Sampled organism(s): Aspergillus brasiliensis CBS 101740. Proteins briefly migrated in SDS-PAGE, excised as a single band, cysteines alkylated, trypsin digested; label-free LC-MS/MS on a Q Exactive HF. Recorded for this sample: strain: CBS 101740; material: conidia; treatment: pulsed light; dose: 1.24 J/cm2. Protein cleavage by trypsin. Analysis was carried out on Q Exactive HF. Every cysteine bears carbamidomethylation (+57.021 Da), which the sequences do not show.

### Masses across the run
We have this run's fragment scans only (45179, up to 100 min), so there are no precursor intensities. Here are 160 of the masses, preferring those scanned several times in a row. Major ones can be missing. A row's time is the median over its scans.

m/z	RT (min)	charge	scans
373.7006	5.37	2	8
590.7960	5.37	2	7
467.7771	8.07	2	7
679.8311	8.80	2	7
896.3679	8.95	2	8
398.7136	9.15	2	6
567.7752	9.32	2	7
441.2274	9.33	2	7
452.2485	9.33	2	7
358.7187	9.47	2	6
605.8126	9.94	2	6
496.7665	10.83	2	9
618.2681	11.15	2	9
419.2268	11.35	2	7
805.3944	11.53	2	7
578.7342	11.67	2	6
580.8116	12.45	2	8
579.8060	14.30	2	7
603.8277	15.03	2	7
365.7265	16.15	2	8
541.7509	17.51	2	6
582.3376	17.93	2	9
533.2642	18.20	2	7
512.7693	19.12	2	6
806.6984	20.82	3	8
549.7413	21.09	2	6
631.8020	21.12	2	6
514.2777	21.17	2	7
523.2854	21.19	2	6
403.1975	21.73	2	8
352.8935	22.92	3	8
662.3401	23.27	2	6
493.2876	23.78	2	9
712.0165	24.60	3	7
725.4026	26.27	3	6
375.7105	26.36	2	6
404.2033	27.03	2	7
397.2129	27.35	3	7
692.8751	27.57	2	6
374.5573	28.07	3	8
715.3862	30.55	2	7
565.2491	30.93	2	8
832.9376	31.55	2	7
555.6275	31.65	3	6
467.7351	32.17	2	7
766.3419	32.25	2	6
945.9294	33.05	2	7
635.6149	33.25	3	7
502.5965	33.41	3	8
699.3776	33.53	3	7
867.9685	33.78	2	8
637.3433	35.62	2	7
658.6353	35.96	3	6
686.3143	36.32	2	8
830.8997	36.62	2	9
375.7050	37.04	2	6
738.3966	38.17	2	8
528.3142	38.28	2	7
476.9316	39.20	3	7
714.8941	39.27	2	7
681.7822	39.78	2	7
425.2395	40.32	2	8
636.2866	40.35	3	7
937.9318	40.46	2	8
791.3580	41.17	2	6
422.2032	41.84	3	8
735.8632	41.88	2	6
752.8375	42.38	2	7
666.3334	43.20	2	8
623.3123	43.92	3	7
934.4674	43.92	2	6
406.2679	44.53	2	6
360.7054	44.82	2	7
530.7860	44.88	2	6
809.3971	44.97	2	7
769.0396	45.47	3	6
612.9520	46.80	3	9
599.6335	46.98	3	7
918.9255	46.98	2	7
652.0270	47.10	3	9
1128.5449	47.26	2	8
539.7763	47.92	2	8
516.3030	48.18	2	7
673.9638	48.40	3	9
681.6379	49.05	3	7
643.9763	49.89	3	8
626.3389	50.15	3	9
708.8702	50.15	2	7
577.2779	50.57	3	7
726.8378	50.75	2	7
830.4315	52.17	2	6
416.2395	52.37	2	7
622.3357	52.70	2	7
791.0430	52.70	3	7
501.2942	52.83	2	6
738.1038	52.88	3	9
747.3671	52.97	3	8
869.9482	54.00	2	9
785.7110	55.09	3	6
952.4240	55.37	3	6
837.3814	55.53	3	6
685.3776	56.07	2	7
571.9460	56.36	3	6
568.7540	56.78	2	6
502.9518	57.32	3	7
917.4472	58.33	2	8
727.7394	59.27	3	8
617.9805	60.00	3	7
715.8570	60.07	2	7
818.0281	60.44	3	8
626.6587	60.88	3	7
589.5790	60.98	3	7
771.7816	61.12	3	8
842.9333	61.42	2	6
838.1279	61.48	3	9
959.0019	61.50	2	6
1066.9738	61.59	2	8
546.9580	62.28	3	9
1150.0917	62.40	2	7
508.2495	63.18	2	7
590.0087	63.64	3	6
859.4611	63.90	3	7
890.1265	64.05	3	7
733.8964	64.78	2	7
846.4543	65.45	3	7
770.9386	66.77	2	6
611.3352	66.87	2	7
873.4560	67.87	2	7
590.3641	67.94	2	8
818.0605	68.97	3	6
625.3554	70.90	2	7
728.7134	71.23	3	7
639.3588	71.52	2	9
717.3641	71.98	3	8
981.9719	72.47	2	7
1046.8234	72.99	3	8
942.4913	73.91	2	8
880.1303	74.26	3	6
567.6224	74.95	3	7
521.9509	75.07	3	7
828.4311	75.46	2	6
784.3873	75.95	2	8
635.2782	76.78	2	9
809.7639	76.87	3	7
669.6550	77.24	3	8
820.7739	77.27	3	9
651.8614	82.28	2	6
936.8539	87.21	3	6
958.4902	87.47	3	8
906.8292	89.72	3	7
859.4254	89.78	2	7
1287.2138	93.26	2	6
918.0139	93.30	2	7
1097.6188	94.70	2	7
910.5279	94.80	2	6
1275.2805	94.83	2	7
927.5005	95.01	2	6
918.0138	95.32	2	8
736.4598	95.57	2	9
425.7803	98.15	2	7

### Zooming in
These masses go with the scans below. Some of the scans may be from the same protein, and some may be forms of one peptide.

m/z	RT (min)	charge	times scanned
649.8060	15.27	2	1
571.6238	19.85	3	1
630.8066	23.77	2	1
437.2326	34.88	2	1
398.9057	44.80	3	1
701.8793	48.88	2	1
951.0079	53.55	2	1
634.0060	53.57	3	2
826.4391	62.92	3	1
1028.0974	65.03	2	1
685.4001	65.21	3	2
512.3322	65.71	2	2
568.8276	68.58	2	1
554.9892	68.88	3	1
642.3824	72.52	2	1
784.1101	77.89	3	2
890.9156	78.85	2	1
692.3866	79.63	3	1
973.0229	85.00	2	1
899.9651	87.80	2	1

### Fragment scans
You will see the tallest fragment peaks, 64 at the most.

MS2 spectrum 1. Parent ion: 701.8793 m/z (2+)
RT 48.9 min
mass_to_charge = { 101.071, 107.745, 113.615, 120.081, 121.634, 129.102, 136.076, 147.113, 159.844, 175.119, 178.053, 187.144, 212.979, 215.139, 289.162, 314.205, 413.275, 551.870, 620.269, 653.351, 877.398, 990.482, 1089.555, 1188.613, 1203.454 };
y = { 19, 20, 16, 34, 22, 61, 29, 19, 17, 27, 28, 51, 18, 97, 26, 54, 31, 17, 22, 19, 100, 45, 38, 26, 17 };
Interpretation: TIVVIGTVTDDNR
Confidence: 99%
Annotation: y1 175.119, y2 289.162, y5 620.269, y8 877.398, y9 990.482, y10 1089.555, y11 1188.613, b2 215.139, b3 314.205, b4 413.275, a2 187.144

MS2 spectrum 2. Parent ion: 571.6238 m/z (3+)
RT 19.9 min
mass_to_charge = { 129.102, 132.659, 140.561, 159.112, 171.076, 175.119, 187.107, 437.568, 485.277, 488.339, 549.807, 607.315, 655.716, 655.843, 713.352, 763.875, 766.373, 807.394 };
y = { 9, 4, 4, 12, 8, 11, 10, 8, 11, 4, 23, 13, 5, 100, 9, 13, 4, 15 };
Interpretation: VSTDPDEANTARPAIR
Confidence: 99%
Annotation: y1 175.119, y9(2+) 485.277, y10(2+) 549.807, y11(2+) 607.315, y12(2+) 655.843, y13(2+) 713.352, y14(2+) 763.875, y15(2+) 807.394, b2 187.107, a2 159.112

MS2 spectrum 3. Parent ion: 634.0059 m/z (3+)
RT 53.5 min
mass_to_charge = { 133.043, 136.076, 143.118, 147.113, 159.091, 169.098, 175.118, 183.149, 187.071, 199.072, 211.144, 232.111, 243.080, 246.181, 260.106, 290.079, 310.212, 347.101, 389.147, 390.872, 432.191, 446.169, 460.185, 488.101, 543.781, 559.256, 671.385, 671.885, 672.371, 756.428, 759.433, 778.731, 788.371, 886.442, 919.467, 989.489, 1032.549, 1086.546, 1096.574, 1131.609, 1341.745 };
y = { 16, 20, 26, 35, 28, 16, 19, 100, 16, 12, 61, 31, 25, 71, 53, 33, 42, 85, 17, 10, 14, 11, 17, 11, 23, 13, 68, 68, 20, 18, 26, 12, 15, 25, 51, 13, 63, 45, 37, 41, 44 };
Interpretation: VCEGIPIVLCGNKVDVK
Confidence: 99%
Annotation: y1 147.113, y2 246.181, y7 759.433, y8 919.467, y9 1032.549, y10 1131.609, y12 1341.745, y12(2+) 671.385, y14(2+) 756.428, b2 260.106, b3 389.147, b4 446.169, b5 559.256, a2 232.111, int. IP-28 183.149, int. EG 187.071, int. IP 211.144, int. CE 290.079, int. PIV 310.212, int. CEG 347.101, int. CEGI 460.185, imm(C(cam)) 133.043, y12(2+) 13C 671.885

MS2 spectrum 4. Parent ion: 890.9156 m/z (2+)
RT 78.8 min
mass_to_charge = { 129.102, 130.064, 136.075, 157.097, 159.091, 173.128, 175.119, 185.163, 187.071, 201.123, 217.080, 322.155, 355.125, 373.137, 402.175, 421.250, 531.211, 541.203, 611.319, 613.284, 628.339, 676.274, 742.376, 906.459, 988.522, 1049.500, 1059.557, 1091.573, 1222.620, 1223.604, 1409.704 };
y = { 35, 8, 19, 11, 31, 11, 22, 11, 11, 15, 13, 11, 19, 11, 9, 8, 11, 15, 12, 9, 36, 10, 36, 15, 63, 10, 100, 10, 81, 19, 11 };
Interpretation: EGADWYAVFNPEVQR
Confidence: 99%
Annotation: y1 175.119, y5 628.339, y6 742.376, y8 988.522, y9 1059.557, y10 1222.620, b2 187.071, b4 373.137, y5-17 611.319, b4-18 355.125, b5-18 541.203, imm(Y) 136.075, imm(W) 159.091

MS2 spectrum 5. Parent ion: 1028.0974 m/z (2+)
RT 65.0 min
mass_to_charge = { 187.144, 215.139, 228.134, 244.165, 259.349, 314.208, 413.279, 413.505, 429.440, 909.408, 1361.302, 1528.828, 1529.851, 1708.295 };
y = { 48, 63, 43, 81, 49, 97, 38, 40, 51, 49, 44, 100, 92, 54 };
Interpretation: TIVVIGTVTDDNRLLTVPK with an M+1 precursor
Confidence: 90%
Annotation: y2 244.165, y14 1528.828, b2 215.139, b3 314.208, b4 413.279, a2 187.144

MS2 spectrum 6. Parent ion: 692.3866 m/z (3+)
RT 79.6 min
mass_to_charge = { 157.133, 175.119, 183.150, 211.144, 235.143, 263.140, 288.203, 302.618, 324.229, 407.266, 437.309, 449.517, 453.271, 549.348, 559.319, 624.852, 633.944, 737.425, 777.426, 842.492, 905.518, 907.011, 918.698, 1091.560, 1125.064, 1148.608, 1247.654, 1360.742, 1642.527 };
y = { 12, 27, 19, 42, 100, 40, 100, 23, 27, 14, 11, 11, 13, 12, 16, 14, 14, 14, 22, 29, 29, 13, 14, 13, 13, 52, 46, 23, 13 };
Interpretation: VYEPLLIVGADKFAGVDIR
Confidence: 99%
Annotation: y1 175.119, y2 288.203, y5 559.319, y7 777.426, y8 905.518, y11 1148.608, y13 1360.742, y14(2+) 737.425, y16(2+) 842.492, y17(2+) 907.011, b2 263.140, a2 235.143, int. PL-28 183.150, int. PL 211.144, int. PLL 324.229, int. PLLI 437.309, int. EPLL 453.271

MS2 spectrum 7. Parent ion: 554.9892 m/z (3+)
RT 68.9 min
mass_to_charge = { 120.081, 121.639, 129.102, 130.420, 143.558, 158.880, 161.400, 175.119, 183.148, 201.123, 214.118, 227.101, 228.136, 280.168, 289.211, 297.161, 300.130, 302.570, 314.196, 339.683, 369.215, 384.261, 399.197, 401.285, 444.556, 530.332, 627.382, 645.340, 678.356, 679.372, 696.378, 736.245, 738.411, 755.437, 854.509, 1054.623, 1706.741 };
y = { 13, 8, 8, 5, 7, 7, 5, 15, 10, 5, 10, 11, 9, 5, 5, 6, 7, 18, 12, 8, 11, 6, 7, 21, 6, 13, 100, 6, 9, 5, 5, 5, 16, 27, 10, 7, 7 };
Interpretation: VNGQPLSLVQPEILR
Confidence: 99%
Annotation: y1 175.119, y3 401.285, y4 530.332, y5 627.382, y5(2+) 314.196, y6 755.437, y7 854.509, y9 1054.623, b2 214.118, b4 399.197, b7 696.378, y3-17 384.261, y6-17 738.411, y6-18(2+) 369.215, b7-18 678.356, int. LS 201.123, int. PE 227.101, int. VQ 228.136, int. NGQ 300.130

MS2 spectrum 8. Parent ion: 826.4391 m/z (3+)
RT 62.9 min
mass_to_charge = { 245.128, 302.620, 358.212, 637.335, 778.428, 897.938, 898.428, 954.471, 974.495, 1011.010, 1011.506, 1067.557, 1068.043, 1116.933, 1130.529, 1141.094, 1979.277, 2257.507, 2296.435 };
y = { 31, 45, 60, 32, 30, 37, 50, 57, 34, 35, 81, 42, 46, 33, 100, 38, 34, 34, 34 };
Interpretation: VPFLILGNKIDHPDAVSEDELR
Confidence: 90%
Annotation: y10 1130.529, y16(2+) 897.938, y17(2+) 954.471, y18(2+) 1011.010, y19(2+) 1067.557, y20(2+) 1141.094, int. PFL 358.212, y18(2+) 13C 1011.506

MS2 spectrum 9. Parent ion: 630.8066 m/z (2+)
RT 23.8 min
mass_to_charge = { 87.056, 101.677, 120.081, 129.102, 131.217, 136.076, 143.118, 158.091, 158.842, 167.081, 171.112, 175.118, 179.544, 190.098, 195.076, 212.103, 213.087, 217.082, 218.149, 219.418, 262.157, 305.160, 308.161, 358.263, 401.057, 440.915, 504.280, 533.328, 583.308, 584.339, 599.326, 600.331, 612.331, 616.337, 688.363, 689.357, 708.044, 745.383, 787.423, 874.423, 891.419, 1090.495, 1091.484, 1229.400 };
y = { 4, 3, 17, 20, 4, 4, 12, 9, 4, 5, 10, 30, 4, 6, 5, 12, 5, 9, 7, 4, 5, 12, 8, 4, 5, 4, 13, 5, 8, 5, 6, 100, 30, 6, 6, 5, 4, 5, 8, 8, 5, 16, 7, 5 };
Interpretation: AVSEEEGEALAR
Confidence: 90%
Annotation: y1 175.118, y6 616.337, y7 745.383, y8 874.423, y10 1090.495, b2 171.112, y1-17 158.091, a2 143.118

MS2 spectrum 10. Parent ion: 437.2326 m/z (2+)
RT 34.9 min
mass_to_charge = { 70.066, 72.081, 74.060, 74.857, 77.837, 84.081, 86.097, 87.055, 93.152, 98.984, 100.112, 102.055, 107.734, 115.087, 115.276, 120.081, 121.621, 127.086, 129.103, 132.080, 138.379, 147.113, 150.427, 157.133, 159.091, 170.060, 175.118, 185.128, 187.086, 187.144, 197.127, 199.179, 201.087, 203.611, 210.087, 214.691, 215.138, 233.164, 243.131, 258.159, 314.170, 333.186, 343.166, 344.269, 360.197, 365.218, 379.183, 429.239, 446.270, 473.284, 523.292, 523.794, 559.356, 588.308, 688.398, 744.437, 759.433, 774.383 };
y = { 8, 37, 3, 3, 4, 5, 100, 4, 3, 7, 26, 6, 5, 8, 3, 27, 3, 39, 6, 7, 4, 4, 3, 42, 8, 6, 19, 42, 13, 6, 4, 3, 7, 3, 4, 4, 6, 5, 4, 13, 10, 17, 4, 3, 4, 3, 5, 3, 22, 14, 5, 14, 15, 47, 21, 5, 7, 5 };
Interpretation: VWDINAR
Confidence: 95%
Annotation: y1 175.118, y3 360.197, y4 473.284, y5 588.308, y6 774.383, y6-17(2+) 379.183, a2 258.159, imm(V) 72.081, imm(L/I) 86.097, imm(N) 87.055, imm(W) 159.091
Another precursor seems to contribute: LAELIGTR, charge 2, m/z 436.76; its peaks: b2 185.128, b3 314.170, y3 333.186, y4 446.270, y5 559.356, y6 688.398, y7 759.433

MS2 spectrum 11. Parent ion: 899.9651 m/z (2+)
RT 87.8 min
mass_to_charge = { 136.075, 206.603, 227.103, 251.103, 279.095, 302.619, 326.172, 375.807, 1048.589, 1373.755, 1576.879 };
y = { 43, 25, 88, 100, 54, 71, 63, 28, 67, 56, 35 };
Interpretation: DYFPEVSGIVFLVDAK
Confidence: 60%
Annotation: y10 1048.589, y13 1373.755, b2 279.095, a2 251.103, int. PE 227.103, int. PEV 326.172, imm(Y) 136.075

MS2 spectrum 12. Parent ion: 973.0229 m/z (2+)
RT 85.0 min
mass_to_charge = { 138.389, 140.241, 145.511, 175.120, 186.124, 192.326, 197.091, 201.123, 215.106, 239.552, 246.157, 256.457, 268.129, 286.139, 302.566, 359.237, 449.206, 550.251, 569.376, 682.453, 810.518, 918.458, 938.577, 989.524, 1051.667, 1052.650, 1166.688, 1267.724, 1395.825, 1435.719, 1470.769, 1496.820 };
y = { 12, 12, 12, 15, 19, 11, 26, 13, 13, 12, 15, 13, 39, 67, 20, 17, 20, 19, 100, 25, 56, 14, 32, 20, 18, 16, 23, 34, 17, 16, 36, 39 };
Interpretation: (+42.01)-ATAYTQTDLQGALPLIAR
Confidence: 99%
Annotation: y1 175.120, y2 246.157, y3 359.237, y5 569.376, y6 682.453, y8 810.518, y9 938.577, y10 1051.667, y11 1166.688, y12 1267.724, y14 1496.820, b2 215.106, b3 286.139, b4 449.206, b5 550.251, b2-18 197.091, b3-18 268.129

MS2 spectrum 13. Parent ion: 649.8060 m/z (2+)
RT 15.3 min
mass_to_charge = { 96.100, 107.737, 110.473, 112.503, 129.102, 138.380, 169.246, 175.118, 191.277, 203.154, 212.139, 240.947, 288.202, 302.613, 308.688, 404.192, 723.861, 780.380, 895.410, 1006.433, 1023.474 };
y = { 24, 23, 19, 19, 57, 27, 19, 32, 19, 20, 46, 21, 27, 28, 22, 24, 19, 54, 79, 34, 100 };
Interpretation: M(+15.99)KQDYEAEIR
Confidence: 99%
Annotation: y1 175.118, y2 288.202, y6 780.380, y7 895.410, y8 1023.474, b3 404.192, y8-17 1006.433, b2-64 212.139

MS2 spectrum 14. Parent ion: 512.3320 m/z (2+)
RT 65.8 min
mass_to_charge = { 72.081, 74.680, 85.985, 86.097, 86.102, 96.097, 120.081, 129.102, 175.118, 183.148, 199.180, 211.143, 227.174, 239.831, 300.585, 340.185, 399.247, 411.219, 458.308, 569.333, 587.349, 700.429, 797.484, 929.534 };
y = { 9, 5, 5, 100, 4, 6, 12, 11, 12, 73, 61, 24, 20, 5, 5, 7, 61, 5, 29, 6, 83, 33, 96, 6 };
Interpretation: ILPIEAIVR
Confidence: 99%
Annotation: y1 175.118, y4 458.308, y5 587.349, y6 700.429, y7 797.484, y7(2+) 399.247, b2 227.174, y5-18 569.333, a2 199.180, int. LP-28 183.148, int. LP 211.143, int. PIE 340.185, int. PIEA 411.219, imm(V) 72.081, imm(L/I) 86.097

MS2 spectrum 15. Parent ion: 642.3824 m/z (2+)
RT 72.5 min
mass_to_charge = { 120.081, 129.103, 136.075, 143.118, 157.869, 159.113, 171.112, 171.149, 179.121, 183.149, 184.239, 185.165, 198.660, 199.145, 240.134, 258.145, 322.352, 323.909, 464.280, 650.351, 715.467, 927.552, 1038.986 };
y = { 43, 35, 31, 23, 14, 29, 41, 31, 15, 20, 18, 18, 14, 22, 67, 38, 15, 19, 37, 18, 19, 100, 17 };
Interpretation: GLSVPDTGLALLK
Confidence: 90%
Annotation: y7 715.467, y9 927.552, y9(2+) 464.280, b2 171.112, b3 258.145, y1-18 129.103, b3-18 240.134, a2 143.118

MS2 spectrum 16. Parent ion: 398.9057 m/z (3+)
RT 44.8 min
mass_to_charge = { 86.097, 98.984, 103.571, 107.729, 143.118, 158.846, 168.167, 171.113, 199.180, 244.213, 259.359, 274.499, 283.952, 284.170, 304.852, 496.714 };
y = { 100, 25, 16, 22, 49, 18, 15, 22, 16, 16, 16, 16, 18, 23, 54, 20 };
Interpretation: unidentified

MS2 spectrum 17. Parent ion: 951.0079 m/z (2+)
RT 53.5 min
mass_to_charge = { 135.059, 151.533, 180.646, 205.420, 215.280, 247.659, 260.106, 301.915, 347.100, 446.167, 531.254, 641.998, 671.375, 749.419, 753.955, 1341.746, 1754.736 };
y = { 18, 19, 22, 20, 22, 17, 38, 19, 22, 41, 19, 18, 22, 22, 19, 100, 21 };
Interpretation: VCEGIPIVLCGNKVDVK with an M+1 precursor
Confidence: 60%
Annotation: y12 1341.746, y12(2+) 671.375, b2 260.106, b4 446.167, int. CEG 347.100

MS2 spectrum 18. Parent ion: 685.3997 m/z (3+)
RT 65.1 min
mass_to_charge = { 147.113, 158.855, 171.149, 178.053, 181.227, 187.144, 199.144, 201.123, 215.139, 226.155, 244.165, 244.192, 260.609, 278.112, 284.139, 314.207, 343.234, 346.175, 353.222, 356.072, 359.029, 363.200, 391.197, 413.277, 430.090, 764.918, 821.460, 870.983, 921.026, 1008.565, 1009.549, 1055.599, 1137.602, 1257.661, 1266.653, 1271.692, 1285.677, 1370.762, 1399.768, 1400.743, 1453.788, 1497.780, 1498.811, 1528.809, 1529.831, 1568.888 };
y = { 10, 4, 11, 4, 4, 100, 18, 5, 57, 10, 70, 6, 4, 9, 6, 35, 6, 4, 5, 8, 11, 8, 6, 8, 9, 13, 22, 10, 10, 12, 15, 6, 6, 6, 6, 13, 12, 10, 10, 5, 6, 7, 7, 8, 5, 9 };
Against scan 1, the neutral mass is about 651.43 Da heavier. Recurring here: that scan's b2, b3 and b4. Moved by the same mass: that scan's y5 to 1271.692 (y11 here).
Interpretation: TIVVIGTVTDDNRLLTVPK
Confidence: 99%
Annotation: y1 147.113, y2 244.165, y3 343.234, y11 1271.692, y12 1370.762, y14(2+) 764.918, y15(2+) 821.460, b2 215.139, b3 314.207, b4 413.277, y2-18 226.155, y13-18 1453.788, a2 187.144, int. VV-28 171.149, int. VV 199.144, int. TV 201.123

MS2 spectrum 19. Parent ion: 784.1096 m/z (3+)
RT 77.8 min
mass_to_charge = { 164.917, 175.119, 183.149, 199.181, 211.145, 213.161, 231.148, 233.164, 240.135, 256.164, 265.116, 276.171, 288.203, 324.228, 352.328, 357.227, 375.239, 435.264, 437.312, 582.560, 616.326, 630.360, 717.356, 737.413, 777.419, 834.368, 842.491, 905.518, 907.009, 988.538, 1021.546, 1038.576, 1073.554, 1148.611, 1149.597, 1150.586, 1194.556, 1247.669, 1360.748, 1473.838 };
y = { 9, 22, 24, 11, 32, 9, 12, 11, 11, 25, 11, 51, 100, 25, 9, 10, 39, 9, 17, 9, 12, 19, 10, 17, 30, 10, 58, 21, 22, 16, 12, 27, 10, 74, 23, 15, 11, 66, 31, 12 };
Compared with scan 6, the neutral mass is about 275.17 Da heavier. Recurring here: that scan's y2, y7, y8, y11, y13, y14(2+), y16(2+) and y17(2+).
Interpretation: FKVYEPLLIVGADKFAGVDIR
Confidence: 99%
Annotation: y1 175.119, y2 288.203, y6 630.360, y7 777.419, y8 905.518, y11 1148.611, y12 1247.669, y13 1360.748, y14 1473.838, y14(2+) 737.413, y16(2+) 842.491, y17(2+) 907.009, y18(2+) 988.538, b2 276.171, b3 375.239, y10-18 1073.554, b3-18 357.227, int. PL-28 183.149, int. PL 211.145, int. IV 213.161, int. PLL 324.228, int. PLLI 437.312

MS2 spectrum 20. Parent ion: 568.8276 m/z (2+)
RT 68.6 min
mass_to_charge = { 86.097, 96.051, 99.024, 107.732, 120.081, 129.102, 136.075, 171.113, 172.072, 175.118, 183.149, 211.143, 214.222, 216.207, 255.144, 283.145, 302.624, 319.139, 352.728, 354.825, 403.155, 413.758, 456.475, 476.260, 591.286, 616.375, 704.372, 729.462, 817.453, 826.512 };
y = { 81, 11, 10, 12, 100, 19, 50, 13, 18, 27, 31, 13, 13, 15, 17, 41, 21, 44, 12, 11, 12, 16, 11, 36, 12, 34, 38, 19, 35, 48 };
Interpretation: YFPLSIQIR
Confidence: 98%
Annotation: y1 175.118, y5 616.375, y6 729.462, y7 826.512, y7(2+) 413.758, a2 283.145, int. PL-28 183.149, int. PL 211.143, imm(L/I) 86.097, imm(F) 120.081, imm(Y) 136.075

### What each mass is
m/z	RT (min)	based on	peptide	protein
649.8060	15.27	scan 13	M(+15.99)KQDYEAEIR	Transcriptional repressor Tup1 N-terminal domain-containing protein (A0A1L9UC97)
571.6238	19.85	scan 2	VSTDPDEANTARPAIR	D-xylose 1-dehydrogenase (NADP(+), D-xylono-1,5-lactone-forming) (A0A1L9UN42)
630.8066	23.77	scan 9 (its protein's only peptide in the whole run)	AVSEEEGEALAR	Ras-like protein (A0A1L9UUH2) (rests on one peptide)
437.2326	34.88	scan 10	VWDINAR	Transcriptional repressor Tup1 N-terminal domain-containing protein (A0A1L9UC97)
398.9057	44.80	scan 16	unassigned	-
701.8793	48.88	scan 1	TIVVIGTVTDDNR	Large ribosomal subunit protein uL15/eL18 domain-containing protein (A0A1L9U752)
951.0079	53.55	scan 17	VCEGIPIVLCGNKVDVK with an M+1 precursor (uncertain)	GTP-binding nuclear protein (A0A1L9UNS6), if the peptide is right
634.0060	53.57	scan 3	VCEGIPIVLCGNKVDVK	GTP-binding nuclear protein (A0A1L9UNS6)
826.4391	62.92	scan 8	VPFLILGNKIDHPDAVSEDELR	Small COPII coat GTPase SAR1 (A0A1L9UTL6)
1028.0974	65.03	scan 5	TIVVIGTVTDDNRLLTVPK with an M+1 precursor	Large ribosomal subunit protein uL15/eL18 domain-containing protein (A0A1L9U752)
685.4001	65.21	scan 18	TIVVIGTVTDDNRLLTVPK	Large ribosomal subunit protein uL15/eL18 domain-containing protein (A0A1L9U752)
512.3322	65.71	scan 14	ILPIEAIVR	Phosphoribosylaminoimidazole-succinocarboxamide synthase (A0A1L9V399)
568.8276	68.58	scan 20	YFPLSIQIR	D-xylose 1-dehydrogenase (NADP(+), D-xylono-1,5-lactone-forming) (A0A1L9UN42)
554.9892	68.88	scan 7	VNGQPLSLVQPEILR	40S ribosomal protein S16 (A0A1L9UX61)
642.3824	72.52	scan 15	GLSVPDTGLALLK	Farnesyl pyrophosphate synthase (A0A1L9UVQ0)
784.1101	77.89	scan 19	FKVYEPLLIVGADKFAGVDIR	40S ribosomal protein S16 (A0A1L9UX61)
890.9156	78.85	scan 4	EGADWYAVFNPEVQR	Transcriptional repressor Tup1 N-terminal domain-containing protein (A0A1L9UC97)
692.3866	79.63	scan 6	VYEPLLIVGADKFAGVDIR	40S ribosomal protein S16 (A0A1L9UX61)
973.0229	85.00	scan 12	(+42.01)-ATAYTQTDLQGALPLIAR	Phosphoribosylaminoimidazole-succinocarboxamide synthase (A0A1L9V399)
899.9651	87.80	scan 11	DYFPEVSGIVFLVDAK (uncertain)	Small COPII coat GTPase SAR1 (A0A1L9UTL6), if the peptide is right

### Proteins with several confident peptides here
- Scans 1, 5 and 18: 2 peptides of Large ribosomal subunit protein uL15/eL18 domain-containing protein (ASPBRDRAFT_186957, A0A1L9U752). These scans cover residues 78-96 of its 190 residues.
- Scans 2 and 20: 2 peptides of D-xylose 1-dehydrogenase (NADP(+), D-xylono-1,5-lactone-forming) (ASPBRDRAFT_176823, A0A1L9UN42). These scans cover residues 141-149 and 269-284 of its 386 residues.
- Scans 4, 10 and 13: 3 peptides of Transcriptional repressor Tup1 N-terminal domain-containing protein (ASPBRDRAFT_77492, A0A1L9UC97). These scans cover residues 65-74, 258-272 and 358-364 of its 591 residues.
- Scans 6, 7 and 19: 3 peptides of 40S ribosomal protein S16 (ASPBRDRAFT_144840, A0A1L9UX61). These scans cover residues 31-66 of its 143 residues.
- Scans 12 and 14: 2 peptides of Phosphoribosylaminoimidazole-succinocarboxamide synthase (ASPBRDRAFT_265564, A0A1L9V399). These scans cover residues 2-19 and 110-118 of its 300 residues.